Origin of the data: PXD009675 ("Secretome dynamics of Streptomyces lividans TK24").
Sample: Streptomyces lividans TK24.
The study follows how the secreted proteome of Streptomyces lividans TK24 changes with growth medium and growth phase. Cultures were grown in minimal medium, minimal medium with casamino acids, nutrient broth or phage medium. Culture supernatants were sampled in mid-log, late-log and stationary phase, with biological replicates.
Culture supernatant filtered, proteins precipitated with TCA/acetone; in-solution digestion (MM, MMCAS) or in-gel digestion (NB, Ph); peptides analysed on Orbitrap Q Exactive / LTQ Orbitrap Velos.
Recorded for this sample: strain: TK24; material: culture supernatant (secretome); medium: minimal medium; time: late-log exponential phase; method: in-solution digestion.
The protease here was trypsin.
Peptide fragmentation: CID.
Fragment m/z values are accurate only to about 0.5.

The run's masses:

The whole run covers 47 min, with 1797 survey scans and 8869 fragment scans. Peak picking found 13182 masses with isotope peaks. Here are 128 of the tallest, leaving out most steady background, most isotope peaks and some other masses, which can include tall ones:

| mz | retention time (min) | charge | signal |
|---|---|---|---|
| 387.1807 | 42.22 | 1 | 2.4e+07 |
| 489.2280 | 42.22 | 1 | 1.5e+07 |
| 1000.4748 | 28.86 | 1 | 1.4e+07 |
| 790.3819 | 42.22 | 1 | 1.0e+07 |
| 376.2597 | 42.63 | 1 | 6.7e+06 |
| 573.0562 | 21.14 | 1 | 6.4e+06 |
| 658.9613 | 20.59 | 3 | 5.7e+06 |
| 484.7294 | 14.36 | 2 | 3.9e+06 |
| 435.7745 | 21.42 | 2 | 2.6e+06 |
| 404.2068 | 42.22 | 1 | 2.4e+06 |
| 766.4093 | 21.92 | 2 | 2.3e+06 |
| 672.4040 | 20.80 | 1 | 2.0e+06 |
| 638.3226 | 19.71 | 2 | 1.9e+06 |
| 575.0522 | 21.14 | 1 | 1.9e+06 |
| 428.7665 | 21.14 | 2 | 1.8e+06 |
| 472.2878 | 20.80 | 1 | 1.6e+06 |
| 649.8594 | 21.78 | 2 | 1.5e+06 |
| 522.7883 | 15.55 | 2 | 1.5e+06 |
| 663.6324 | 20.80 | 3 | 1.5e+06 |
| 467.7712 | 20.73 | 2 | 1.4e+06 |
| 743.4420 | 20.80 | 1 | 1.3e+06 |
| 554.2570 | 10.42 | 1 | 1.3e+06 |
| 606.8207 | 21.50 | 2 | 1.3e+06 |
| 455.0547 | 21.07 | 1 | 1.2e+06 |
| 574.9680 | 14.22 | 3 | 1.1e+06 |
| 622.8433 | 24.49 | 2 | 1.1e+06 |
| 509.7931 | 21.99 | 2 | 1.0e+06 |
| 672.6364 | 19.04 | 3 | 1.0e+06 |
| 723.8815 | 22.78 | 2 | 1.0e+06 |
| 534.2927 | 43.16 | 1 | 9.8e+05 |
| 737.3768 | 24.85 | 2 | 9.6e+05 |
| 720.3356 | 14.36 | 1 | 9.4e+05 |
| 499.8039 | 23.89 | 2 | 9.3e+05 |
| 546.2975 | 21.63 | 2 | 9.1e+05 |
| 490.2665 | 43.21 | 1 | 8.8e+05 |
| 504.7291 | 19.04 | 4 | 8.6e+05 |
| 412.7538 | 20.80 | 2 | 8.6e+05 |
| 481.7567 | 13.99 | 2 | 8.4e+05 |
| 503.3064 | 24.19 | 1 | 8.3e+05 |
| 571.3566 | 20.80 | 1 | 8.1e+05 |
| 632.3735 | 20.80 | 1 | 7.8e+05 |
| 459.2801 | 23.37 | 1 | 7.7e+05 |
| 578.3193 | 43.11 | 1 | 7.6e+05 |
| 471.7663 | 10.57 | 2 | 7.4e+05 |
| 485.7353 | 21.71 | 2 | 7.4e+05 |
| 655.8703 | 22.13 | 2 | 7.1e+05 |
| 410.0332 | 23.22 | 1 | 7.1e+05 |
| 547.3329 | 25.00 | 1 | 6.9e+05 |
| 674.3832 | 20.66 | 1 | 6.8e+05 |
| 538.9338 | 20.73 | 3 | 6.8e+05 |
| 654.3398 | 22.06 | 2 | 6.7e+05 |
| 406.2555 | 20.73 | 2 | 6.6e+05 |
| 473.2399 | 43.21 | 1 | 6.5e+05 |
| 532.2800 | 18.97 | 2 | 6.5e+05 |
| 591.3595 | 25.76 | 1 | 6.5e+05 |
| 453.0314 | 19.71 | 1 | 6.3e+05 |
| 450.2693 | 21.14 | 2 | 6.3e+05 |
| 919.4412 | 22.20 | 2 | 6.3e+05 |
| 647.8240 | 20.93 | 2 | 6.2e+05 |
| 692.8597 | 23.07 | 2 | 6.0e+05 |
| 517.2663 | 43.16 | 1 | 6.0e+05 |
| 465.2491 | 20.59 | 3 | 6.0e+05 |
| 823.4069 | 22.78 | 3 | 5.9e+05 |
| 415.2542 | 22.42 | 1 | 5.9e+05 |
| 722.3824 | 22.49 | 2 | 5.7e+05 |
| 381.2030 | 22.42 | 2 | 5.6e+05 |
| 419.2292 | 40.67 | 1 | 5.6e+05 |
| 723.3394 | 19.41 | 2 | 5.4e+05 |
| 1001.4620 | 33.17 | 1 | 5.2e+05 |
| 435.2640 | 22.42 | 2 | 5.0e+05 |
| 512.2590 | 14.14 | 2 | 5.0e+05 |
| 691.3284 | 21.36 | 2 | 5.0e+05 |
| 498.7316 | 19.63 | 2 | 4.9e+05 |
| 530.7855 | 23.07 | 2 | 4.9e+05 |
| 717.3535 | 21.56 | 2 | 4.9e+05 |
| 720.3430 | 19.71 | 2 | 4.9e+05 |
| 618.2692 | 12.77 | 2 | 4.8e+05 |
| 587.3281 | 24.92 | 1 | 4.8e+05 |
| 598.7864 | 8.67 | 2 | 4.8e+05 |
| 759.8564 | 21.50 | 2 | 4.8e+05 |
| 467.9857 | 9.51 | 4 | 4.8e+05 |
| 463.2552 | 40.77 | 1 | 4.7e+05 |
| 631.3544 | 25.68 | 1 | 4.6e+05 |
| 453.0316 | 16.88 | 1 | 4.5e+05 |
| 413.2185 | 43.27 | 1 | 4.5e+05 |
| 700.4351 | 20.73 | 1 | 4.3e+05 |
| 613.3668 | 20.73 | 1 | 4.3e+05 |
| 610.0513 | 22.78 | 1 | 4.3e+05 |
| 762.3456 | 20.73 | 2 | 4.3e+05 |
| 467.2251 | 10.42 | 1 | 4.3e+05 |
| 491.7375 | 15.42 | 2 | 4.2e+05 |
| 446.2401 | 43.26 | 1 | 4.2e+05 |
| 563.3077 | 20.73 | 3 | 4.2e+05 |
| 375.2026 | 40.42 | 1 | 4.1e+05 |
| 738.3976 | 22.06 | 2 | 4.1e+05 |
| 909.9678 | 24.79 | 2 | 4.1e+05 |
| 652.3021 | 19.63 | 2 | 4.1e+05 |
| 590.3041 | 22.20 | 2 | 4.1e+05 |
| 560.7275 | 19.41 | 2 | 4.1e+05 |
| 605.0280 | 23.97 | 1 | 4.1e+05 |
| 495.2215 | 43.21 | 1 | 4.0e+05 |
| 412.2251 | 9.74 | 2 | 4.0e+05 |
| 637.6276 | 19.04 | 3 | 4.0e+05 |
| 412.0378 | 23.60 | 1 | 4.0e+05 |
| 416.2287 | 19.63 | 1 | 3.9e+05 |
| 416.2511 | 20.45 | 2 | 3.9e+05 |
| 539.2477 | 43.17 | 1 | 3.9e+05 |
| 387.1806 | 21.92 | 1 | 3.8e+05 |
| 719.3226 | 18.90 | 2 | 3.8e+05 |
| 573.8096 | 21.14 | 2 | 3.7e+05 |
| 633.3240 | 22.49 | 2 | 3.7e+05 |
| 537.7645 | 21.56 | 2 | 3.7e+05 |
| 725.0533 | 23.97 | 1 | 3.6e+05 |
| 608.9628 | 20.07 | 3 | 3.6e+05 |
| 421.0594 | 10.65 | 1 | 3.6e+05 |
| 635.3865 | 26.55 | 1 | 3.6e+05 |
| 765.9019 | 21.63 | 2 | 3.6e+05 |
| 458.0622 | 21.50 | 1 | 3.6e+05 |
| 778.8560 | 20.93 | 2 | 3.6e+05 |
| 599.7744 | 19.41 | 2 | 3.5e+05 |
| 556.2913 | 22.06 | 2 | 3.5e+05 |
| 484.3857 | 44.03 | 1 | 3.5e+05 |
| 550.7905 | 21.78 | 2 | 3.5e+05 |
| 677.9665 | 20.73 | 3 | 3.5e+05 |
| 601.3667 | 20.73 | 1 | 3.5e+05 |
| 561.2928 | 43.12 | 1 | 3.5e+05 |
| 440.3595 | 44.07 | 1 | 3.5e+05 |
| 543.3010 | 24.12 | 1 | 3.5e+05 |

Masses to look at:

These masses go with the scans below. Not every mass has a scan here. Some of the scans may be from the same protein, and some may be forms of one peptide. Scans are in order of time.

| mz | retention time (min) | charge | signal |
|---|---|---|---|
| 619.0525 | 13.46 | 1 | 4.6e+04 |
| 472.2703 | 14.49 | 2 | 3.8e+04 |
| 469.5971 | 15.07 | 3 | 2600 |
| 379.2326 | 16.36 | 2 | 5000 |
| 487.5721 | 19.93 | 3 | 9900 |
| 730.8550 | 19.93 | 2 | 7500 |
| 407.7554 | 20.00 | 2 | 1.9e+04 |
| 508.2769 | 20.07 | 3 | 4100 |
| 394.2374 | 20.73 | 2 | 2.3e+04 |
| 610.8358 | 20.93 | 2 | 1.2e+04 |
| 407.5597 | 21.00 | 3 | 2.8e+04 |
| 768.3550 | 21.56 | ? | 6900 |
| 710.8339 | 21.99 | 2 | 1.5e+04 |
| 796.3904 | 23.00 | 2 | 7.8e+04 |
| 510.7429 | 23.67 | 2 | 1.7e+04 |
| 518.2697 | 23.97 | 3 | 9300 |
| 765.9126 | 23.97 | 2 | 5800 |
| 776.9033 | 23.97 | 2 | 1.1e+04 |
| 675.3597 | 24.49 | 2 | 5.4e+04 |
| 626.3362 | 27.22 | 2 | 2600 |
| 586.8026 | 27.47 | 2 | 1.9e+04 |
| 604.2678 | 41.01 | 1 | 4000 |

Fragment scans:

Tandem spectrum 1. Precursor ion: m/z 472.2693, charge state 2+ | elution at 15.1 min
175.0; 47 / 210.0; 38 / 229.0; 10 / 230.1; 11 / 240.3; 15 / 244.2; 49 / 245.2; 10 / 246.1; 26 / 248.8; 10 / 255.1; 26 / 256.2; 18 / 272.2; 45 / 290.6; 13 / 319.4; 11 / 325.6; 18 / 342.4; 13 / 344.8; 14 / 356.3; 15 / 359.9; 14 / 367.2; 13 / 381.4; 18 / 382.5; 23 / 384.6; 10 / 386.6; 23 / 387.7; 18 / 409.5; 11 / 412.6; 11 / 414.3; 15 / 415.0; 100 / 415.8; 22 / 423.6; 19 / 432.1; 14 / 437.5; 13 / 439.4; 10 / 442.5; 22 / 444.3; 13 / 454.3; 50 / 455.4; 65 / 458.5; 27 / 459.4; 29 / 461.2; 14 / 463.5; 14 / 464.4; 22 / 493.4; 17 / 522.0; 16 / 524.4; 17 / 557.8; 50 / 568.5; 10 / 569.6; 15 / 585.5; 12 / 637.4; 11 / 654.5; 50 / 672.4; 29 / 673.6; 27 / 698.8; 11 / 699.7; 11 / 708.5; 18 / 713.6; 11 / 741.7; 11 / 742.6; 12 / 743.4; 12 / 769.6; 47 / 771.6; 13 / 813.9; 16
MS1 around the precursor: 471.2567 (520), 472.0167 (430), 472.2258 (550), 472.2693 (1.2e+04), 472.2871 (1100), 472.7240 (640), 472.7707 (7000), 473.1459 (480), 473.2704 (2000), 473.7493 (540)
Assigned peaks: -
Peptide: none found

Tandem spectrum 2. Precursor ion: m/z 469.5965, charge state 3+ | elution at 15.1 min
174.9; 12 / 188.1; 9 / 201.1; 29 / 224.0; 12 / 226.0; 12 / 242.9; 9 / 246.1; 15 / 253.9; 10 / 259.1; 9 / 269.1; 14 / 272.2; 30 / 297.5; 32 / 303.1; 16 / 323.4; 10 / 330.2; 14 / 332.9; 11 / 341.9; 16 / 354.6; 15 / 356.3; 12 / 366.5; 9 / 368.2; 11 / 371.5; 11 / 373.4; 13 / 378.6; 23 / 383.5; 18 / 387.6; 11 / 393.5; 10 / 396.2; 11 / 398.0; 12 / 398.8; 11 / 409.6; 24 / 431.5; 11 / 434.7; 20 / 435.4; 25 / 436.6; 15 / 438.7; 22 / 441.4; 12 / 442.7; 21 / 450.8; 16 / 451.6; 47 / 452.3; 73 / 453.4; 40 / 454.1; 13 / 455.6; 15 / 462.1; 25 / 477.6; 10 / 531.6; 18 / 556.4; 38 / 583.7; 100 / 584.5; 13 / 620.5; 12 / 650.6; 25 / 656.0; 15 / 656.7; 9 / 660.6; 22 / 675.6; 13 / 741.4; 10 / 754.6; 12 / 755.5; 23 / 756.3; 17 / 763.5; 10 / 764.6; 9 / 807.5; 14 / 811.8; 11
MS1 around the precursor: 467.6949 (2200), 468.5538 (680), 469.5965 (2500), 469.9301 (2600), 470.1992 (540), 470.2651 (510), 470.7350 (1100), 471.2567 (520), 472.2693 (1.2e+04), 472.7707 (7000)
Assigned peaks:
174.9 y1
246.1 y2
303.1 y3
435.4 y9²⁺
754.6 y8
Peptide: APAAVQDAVLAPGAR, probability 40%; alternatively other, probability 60%

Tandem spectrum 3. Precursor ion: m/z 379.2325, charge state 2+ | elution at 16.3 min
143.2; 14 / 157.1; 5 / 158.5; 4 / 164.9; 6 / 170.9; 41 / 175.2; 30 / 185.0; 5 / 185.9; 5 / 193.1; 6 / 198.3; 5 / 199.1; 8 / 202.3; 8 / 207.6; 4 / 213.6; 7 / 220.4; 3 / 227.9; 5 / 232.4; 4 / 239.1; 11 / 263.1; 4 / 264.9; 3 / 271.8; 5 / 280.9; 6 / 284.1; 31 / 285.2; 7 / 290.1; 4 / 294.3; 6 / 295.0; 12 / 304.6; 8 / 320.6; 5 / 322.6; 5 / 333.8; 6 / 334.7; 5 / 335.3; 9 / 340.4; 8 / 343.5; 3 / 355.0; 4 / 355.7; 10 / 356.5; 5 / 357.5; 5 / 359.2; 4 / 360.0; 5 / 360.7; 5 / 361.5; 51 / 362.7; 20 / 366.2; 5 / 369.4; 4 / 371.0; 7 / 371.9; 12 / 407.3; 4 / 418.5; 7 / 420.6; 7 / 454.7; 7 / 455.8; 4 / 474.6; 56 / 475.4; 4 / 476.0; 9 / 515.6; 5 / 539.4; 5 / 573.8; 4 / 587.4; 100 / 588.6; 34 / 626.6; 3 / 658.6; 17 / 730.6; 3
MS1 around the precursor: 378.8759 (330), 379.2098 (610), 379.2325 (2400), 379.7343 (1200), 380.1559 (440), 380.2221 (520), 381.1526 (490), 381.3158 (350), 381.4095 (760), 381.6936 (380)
Assigned peaks:
143.2 a2
175.2 y1
284.1 b3
474.6 y4
475.4 y4 iso1
587.4 y5
588.6 y5 iso1
658.6 y6
Peptide: VALVAER, probability 60%; alternatively GLIDALR, probability 25%
Another sequence also explains some of the peaks.

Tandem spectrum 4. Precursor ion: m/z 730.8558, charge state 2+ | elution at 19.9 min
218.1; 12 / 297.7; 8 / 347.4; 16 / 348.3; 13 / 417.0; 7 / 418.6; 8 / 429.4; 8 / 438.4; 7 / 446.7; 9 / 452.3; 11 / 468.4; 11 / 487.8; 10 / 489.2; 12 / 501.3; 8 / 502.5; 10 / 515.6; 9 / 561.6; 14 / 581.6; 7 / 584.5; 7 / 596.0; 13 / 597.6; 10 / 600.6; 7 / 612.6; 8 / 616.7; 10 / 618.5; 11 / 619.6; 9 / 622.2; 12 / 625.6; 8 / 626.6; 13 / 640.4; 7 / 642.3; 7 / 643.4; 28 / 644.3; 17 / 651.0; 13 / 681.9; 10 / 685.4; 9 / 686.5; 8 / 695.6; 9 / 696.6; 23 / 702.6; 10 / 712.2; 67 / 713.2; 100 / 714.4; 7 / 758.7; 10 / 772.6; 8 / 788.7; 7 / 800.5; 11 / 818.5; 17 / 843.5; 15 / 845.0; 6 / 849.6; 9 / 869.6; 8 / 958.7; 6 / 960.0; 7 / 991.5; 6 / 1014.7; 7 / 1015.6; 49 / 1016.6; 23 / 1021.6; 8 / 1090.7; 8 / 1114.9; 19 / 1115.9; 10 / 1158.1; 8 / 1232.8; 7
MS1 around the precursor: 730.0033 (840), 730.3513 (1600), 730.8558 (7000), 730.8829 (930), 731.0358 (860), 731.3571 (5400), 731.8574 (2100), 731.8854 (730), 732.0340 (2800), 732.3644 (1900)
Assigned peaks:
347.4 y3 or b3
429.4 b4-NH3
618.5 b6
622.2 y12²⁺
643.4 y6
800.5 b8-H2O
818.5 b8
843.5 y8
1015.6 y10
1016.6 y10 iso1
1114.9 y11 or b11
Peptide: M[Oxidation]AQVGDISPAQAEK, probability 99%

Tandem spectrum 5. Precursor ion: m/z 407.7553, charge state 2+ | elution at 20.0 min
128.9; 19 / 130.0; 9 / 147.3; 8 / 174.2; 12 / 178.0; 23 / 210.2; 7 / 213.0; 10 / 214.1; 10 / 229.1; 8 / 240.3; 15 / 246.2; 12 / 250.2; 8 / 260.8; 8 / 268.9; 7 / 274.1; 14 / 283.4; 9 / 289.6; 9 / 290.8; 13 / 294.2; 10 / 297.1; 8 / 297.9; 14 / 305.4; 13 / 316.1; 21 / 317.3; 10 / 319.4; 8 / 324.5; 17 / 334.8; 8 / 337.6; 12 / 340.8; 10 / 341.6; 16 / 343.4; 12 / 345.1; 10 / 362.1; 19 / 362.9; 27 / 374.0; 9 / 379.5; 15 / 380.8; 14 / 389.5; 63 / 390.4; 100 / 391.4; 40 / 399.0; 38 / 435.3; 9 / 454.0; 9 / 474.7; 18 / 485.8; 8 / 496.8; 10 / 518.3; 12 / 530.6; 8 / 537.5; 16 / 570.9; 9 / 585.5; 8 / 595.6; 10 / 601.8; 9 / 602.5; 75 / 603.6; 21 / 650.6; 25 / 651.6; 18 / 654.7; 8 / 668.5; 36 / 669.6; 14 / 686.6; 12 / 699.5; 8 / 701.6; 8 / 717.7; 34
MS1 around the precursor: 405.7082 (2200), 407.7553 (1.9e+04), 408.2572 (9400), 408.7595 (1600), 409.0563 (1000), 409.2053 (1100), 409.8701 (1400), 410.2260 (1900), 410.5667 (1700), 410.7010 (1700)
Assigned peaks:
147.3 y1
324.5 b3-NH3
341.6 b3 or y3-H2O
399.0 p-H2O²⁺
474.7 y4
537.5 b5-H2O
585.5 y5-NH3
602.5 y5
603.6 y5 iso1
650.6 b6-H2O
668.5 b6
669.6 b6 iso1
701.6 y6
Peptide: LVQDVLK, probability 30%; alternatively IVTPSAVK, probability 15%; alternatively other, probability 55%
Another sequence also explains some of the peaks.

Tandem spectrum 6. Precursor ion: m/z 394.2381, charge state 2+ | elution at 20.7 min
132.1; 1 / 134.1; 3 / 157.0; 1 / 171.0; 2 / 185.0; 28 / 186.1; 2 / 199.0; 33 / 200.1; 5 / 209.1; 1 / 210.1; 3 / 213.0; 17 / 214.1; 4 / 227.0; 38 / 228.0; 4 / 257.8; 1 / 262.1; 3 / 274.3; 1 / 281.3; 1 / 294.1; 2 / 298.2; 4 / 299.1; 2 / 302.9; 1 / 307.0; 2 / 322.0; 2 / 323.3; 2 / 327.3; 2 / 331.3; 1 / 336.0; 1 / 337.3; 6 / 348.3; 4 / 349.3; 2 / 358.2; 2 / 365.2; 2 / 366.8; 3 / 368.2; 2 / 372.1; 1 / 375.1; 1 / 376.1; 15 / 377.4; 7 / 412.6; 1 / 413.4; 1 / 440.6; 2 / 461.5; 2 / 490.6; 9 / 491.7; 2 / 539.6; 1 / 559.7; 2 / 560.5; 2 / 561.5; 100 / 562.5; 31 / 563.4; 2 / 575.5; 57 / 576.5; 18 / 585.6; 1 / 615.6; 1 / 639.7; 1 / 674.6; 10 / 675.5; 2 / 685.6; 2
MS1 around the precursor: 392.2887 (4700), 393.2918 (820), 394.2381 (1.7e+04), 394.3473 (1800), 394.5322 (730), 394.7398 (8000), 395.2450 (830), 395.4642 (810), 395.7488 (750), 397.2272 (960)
Assigned peaks:
199.0 a2
227.0 b2
262.1 y2
298.2 b3
358.2 y3-NH3
490.6 y4
491.7 y4 iso1
561.5 y5
562.5 y5 iso1
674.6 y6
675.5 y6 iso1
Peptide: LLADISR, probability 65%; alternatively other, probability 35%

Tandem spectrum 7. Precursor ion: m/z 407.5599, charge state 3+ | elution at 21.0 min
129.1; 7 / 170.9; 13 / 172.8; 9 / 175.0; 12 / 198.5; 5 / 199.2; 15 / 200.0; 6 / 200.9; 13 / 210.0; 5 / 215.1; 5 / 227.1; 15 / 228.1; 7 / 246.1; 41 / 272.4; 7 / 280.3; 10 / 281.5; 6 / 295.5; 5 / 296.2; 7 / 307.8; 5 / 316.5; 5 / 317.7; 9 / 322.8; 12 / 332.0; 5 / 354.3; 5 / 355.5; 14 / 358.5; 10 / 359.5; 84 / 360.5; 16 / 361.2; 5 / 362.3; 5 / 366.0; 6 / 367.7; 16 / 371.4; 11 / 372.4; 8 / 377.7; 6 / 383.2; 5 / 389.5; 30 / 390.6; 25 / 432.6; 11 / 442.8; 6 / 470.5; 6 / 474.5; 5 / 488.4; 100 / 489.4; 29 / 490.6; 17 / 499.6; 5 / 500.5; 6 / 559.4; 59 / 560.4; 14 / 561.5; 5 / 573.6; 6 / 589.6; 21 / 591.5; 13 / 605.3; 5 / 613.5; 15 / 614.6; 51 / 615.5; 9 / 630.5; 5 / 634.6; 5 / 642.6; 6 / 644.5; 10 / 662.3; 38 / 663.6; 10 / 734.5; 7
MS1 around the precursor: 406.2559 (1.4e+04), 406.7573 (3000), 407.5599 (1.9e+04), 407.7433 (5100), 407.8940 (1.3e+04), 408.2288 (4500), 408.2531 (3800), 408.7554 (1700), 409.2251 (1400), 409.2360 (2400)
Assigned peaks:
175.0 y1
246.1 y2
280.3 y5²⁺
296.2 b5²⁺
322.8 b6-H2O²⁺
358.5 b7-H2O²⁺
359.5 y3
360.5 y3 iso1
488.4 y4 or b9²⁺
559.4 y5
560.4 y5 iso1
591.5 b5
630.5 y6
644.5 b6-H2O
662.3 b6
Peptide: VKDFTAAEIAR, probability 99%

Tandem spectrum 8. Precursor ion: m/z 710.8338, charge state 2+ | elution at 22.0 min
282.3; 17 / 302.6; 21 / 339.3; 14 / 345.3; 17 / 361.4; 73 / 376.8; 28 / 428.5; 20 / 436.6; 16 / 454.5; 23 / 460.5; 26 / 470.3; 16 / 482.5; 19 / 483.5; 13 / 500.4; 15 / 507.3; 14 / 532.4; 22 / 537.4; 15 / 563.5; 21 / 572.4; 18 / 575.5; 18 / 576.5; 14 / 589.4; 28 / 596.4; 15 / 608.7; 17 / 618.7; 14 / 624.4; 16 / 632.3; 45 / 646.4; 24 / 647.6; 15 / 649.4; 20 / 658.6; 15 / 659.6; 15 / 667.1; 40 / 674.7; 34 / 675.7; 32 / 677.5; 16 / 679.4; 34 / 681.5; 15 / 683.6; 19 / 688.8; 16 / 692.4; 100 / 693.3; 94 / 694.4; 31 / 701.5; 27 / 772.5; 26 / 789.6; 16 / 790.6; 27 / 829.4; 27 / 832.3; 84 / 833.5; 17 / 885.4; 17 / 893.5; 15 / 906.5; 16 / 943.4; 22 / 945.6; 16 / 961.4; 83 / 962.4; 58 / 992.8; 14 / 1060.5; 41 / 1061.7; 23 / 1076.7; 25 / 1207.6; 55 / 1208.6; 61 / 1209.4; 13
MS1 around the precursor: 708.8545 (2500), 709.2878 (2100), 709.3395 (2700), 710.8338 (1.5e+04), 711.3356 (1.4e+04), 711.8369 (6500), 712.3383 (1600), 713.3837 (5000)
Assigned peaks:
345.3 y3
361.4 b3
460.5 y4 or b4
572.4 b5-NH3
575.5 y5
589.4 b5
632.3 y6
701.5 b6-NH3
789.6 b7
829.4 b8-NH3
832.3 y8
833.5 y8 iso1
943.4 b9-H2O or y9-H2O
961.4 y9
962.4 y9 iso1
1060.5 y10
1061.7 y10 iso1
1076.7 b10
1207.6 y11
Peptide: NVFVEEAGDDPTK, probability 99%

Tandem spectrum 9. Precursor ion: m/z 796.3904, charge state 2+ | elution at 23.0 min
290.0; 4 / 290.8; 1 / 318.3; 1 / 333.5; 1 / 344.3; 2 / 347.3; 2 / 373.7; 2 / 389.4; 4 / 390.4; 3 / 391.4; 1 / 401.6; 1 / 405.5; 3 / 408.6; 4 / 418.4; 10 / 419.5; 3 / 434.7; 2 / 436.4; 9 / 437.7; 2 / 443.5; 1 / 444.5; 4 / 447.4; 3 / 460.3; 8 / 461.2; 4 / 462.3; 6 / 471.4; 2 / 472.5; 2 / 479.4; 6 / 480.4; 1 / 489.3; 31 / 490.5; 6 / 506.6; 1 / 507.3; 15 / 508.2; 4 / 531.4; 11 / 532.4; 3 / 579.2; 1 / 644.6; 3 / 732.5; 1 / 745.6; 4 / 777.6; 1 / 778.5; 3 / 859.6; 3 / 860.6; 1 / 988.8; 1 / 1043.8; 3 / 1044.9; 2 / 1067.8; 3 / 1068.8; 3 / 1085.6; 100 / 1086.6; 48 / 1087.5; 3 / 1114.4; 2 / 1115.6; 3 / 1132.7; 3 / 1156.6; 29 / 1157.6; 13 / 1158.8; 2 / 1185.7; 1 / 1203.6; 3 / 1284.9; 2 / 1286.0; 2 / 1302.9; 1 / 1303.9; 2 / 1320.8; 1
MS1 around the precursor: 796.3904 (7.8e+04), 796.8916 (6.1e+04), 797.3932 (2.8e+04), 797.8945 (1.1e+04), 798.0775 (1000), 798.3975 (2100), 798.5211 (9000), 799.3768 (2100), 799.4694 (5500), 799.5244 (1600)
Assigned peaks:
389.4 y3
418.4 b5-H2O
419.5 b5-H2O iso1
436.4 b5
460.3 y4
479.4 a6
489.3 b6-H2O
490.5 b6-H2O iso1
507.3 b6
508.2 b6 iso1
531.4 y5
532.4 y5 iso1
644.6 y6
745.6 y7
859.6 y8
860.6 y8 iso1
1067.8 y10-H2O
1085.6 y10
1086.6 y10 iso1
1115.6 b12-NH3
1132.7 b12
1156.6 y11
1157.6 y11 iso1
1203.6 b13
Peptide: GASGYAPENTLAAVDR, probability 99%

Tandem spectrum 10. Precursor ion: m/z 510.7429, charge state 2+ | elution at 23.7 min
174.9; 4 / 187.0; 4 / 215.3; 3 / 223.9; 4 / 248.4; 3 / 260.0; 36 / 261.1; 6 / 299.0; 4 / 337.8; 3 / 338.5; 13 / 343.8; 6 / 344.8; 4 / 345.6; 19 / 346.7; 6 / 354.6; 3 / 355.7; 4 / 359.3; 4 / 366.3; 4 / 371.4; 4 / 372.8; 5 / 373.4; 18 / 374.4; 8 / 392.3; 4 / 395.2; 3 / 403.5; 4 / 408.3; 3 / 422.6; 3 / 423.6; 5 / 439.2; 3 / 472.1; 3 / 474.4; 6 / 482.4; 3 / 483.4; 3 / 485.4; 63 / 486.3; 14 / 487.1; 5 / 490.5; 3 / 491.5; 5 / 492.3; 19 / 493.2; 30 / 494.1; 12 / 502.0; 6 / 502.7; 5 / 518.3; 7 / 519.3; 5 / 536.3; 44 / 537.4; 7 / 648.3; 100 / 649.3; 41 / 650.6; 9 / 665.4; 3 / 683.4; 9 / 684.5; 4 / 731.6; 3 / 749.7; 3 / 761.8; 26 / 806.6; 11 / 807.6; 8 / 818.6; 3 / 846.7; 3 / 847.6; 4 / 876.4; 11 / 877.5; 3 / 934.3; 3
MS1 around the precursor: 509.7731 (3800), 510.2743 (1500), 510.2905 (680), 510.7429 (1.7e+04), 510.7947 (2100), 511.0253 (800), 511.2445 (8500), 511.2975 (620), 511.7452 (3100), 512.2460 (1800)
Assigned peaks:
260.0 b3
338.5 y2
373.4 b4
485.4 y3
486.3 y3 iso1
518.3 b5-H2O
536.3 b5
537.4 b5 iso1
648.3 y4
649.3 y4 iso1
665.4 b6-H2O
683.4 b6
684.5 b6 iso1
876.4 y6
877.5 y6 iso1
Peptide: SGDLYFYR, probability 99%

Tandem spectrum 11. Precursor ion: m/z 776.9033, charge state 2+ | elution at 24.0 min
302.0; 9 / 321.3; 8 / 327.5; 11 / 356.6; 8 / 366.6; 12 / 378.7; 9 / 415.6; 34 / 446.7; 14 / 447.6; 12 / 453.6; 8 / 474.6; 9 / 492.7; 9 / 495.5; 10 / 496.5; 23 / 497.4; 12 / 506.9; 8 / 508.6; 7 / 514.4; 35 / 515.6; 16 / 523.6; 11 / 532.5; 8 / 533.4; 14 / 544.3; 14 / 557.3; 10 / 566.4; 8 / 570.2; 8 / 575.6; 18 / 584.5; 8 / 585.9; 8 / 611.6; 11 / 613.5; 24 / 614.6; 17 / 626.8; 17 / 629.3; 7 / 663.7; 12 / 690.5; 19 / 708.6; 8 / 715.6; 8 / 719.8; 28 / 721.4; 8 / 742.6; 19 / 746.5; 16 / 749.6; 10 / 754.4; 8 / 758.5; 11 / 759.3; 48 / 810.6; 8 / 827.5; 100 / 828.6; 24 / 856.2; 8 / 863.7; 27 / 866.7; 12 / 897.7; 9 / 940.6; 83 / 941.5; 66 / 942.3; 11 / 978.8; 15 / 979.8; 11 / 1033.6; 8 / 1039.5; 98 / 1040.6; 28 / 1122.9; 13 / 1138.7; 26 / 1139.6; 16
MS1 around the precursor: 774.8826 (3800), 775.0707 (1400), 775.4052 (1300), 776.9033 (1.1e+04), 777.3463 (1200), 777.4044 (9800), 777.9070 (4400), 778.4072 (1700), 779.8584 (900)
Assigned peaks:
415.6 b4
446.7 y4
496.5 b5-H2O
514.4 b5
515.6 b5 iso1
570.2 y10²⁺
575.6 y5
613.5 b6
626.8 y11²⁺
690.5 y6
708.6 b7-H2O
719.8 y13²⁺
810.6 y7-NH3
827.5 y7
828.6 y7 iso1
863.7 b8
940.6 y8
978.8 b9
979.8 b9 iso1
1039.5 y9
1040.6 y9 iso1
1138.7 y10
1139.6 y10 iso1
Peptide: DGELVVLHDESLAR, probability 99%

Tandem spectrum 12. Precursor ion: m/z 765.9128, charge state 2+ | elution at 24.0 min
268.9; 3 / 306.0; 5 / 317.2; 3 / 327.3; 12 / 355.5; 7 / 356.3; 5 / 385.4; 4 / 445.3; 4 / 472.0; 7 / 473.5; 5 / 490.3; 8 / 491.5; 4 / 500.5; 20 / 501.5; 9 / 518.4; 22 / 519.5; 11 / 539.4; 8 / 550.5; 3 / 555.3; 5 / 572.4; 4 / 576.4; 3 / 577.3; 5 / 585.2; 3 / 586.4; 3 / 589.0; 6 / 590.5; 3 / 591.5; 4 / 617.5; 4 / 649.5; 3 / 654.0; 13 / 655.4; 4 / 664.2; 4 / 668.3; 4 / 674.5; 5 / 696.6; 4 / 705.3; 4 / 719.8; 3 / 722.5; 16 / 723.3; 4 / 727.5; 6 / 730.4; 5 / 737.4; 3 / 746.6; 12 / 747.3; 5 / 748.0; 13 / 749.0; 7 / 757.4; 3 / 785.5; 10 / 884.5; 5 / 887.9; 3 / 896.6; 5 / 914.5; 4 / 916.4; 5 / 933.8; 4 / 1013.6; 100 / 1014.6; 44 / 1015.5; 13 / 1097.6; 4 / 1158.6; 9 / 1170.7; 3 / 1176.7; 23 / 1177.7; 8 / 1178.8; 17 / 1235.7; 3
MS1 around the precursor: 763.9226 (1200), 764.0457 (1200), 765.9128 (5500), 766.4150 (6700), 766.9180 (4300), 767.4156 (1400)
Assigned peaks:
327.3 a4
355.5 b4
490.3 a5
500.5 b5-H2O
501.5 b5-H2O iso1
518.4 b5
589.0 y10²⁺
617.5 y5
722.5 y13²⁺
746.6 y6
785.5 b8
896.6 b9-H2O
914.5 b9
1013.6 y9
1014.6 y9 iso1
1158.6 y10-H2O
1170.7 b11
1176.7 y10
1177.7 y10 iso1
Peptide: SPGLYPGIEQQTLK, probability 99%

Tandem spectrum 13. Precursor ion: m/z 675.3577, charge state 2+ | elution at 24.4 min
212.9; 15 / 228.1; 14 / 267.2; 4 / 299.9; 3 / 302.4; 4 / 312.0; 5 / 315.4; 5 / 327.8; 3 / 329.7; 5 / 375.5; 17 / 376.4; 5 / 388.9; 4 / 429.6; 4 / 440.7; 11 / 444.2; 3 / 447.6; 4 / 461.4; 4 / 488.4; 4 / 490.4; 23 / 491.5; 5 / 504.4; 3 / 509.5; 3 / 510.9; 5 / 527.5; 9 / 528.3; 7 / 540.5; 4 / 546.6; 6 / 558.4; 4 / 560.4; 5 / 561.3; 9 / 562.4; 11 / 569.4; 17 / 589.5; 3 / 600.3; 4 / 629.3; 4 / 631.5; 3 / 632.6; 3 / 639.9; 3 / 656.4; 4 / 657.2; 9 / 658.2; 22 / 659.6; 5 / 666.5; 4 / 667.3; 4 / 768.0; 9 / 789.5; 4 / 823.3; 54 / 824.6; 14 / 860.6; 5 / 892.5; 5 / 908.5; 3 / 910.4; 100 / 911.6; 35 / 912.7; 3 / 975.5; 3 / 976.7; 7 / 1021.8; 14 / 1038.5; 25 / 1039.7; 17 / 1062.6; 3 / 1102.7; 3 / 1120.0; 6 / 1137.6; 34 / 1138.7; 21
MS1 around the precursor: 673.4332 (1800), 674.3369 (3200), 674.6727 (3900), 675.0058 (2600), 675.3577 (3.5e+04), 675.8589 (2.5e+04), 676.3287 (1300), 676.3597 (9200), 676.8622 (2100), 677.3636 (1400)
Assigned peaks:
212.9 b2
375.5 y3
376.4 y3 iso1
490.4 y4
491.5 y4 iso1
509.5 b5-H2O
527.5 b5
561.3 y5
569.4 y10²⁺
656.4 b6-H2O
658.2 y6-H2O
666.5 p-H2O²⁺
789.5 b7
823.3 y7
860.6 b8
892.5 y8-H2O
910.4 y8
911.6 y8 iso1
975.5 b9
1038.5 y9
1062.6 b10
1137.6 y10
1138.7 y10 iso1
Peptide: LVVQSFDADSIR, probability 99%

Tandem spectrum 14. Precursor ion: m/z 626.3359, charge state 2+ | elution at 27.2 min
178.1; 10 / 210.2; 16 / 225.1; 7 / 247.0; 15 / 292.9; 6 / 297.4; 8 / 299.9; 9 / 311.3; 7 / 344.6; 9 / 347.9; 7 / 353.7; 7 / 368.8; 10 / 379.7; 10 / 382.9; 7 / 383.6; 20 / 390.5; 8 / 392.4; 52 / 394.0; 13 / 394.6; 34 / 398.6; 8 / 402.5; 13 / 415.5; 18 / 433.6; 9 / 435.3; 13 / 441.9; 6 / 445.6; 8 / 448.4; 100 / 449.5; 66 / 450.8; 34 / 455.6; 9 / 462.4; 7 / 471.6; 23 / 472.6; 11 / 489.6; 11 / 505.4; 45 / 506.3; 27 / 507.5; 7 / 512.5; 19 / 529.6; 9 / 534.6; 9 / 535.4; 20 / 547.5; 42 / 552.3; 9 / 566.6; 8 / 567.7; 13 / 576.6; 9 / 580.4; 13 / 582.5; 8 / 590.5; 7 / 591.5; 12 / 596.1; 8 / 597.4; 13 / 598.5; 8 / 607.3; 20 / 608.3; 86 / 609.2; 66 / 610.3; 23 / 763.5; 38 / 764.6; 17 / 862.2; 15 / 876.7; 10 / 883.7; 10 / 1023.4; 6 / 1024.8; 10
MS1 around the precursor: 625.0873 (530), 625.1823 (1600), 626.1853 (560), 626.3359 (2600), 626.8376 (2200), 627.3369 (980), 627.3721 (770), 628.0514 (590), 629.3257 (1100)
Assigned peaks:
512.5 y9²⁺
547.5 y5
763.5 y7
764.6 y7 iso1
876.7 y8
1023.4 y9
Peptide: EVFLSEPVFGK, probability 60%; alternatively other, probability 40%

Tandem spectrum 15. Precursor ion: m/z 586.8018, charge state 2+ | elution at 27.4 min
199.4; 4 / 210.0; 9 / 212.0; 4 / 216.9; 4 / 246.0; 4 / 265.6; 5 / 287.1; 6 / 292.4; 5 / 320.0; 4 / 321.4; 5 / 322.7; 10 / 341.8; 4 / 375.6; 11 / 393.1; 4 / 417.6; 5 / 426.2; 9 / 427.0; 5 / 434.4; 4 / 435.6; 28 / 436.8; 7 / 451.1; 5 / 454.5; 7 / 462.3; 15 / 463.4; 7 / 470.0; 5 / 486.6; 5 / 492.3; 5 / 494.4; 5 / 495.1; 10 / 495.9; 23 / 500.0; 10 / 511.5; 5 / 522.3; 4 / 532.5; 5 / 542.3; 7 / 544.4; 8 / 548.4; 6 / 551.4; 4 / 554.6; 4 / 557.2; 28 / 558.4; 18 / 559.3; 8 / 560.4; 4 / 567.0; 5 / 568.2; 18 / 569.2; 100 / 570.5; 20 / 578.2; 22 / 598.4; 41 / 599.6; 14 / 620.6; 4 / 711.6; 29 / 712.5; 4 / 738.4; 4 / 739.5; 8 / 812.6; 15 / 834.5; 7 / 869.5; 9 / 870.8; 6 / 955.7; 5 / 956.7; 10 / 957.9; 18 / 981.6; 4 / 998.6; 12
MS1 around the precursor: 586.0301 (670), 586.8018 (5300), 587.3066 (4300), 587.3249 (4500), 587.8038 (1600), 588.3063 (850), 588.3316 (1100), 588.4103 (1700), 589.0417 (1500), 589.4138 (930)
Assigned peaks:
435.6 y3 or y7²⁺
462.3 b5
578.2 p-H2O²⁺
598.4 y4
711.6 y5
712.5 y5 iso1
738.4 b7
812.6 y6
869.5 y7
956.7 y8
998.6 b9
Peptide: DTSGTLYLFR, probability 99%

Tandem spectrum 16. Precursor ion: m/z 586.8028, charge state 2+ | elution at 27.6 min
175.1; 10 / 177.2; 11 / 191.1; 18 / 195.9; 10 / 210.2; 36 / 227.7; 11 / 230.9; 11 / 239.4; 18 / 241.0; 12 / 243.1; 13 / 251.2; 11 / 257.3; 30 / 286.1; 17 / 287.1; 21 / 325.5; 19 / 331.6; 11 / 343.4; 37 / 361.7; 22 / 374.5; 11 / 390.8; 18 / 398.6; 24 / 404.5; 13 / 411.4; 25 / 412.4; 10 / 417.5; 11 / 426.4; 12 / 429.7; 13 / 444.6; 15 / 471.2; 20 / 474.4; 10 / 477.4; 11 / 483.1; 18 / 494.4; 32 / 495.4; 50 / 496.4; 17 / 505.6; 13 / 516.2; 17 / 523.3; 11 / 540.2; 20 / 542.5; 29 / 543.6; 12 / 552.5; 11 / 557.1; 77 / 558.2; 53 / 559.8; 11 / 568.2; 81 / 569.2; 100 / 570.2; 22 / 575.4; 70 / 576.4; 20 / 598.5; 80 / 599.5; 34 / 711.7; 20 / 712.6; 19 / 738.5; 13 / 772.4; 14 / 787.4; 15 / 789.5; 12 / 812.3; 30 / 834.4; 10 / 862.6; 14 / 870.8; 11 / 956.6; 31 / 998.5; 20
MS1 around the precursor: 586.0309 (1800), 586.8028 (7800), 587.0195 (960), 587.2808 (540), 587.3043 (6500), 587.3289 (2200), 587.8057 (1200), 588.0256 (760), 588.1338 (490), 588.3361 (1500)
The same precursor as scan 15 and at about the same time. Shared peaks include scan 15's b7, b9, y4, y5 and y8.
Assigned peaks:
175.1 y1
286.1 b3-H2O
575.4 b6
576.4 b6 iso1
598.5 y4
599.5 y4 iso1
711.7 y5
738.5 b7
956.6 y8
998.5 b9
Peptide: DTSGTLYLFR, probability 99%

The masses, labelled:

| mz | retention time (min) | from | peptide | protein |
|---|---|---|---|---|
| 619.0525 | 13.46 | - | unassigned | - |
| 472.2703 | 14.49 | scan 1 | unassigned | - |
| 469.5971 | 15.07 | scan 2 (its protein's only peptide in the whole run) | APAAVQDAVLAPGAR (only a guess) | ATP-binding RNA helicase (A0ABN4E138), if the peptide is right (rests on one peptide) |
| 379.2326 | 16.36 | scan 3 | VALVAER (uncertain) | dnaN, if the peptide is right |
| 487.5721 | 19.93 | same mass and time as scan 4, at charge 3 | M[Oxidation]AQVGDISPAQAEK | Transpeptidase (A0ABM5R5I1) |
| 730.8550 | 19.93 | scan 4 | M[Oxidation]AQVGDISPAQAEK | Transpeptidase (A0ABM5R5I1) |
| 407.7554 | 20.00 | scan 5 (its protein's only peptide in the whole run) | LVQDVLK (only a guess) | Integrase (A0ABM5R638), if the peptide is right (rests on one peptide) |
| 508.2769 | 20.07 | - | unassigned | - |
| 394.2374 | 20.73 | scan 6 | LLADISR (uncertain) | dnaN, if the peptide is right |
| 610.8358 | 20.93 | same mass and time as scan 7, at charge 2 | VKDFTAAEIAR | Secreted hydrolase (A0ABM5R854) |
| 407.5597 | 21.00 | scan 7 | VKDFTAAEIAR | Secreted hydrolase (A0ABM5R854) |
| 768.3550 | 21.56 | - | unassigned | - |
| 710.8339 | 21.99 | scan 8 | NVFVEEAGDDPTK | Transpeptidase (A0ABM5R5I1) |
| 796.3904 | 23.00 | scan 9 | GASGYAPENTLAAVDR | Secreted hydrolase (A0ABM5R854) |
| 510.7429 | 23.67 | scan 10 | SGDLYFYR | Secreted protein (A0ABM5R5U4) |
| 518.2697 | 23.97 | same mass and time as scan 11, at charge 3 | DGELVVLHDESLAR | Secreted hydrolase (A0ABM5R854) |
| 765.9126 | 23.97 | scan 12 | SPGLYPGIEQQTLK | Secreted hydrolase (A0ABM5R854) |
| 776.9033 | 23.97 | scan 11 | DGELVVLHDESLAR | Secreted hydrolase (A0ABM5R854) |
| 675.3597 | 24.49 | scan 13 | LVVQSFDADSIR | Secreted hydrolase (A0ABM5R854) |
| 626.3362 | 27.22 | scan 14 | EVFLSEPVFGK (uncertain) | Transpeptidase (A0ABM5R5I1), if the peptide is right |
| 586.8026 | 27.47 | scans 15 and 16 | DTSGTLYLFR | Secreted protein (A0ABM5R5U4) |
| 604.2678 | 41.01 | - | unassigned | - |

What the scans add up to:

- Scans 4 and 8: 2 peptides of Transpeptidase (SLIV_20390, A0ABM5R5I1). These scans cover residues 148-160 and 261-274 of its 756 residues. Scan 14 may belong here too.
- Scans 7, 9, 11, 12 and 13: 5 peptides of Secreted hydrolase (SLIV_27875, A0ABM5R854). These scans cover residues 42-57, 75-88, 104-114, 153-166 and 183-194 of its 289 residues.
- Scans 10, 15 and 16: 2 peptides of Secreted protein (SLIV_24720, A0ABM5R5U4). These scans cover residues 298-305 and 440-449 of its 576 residues.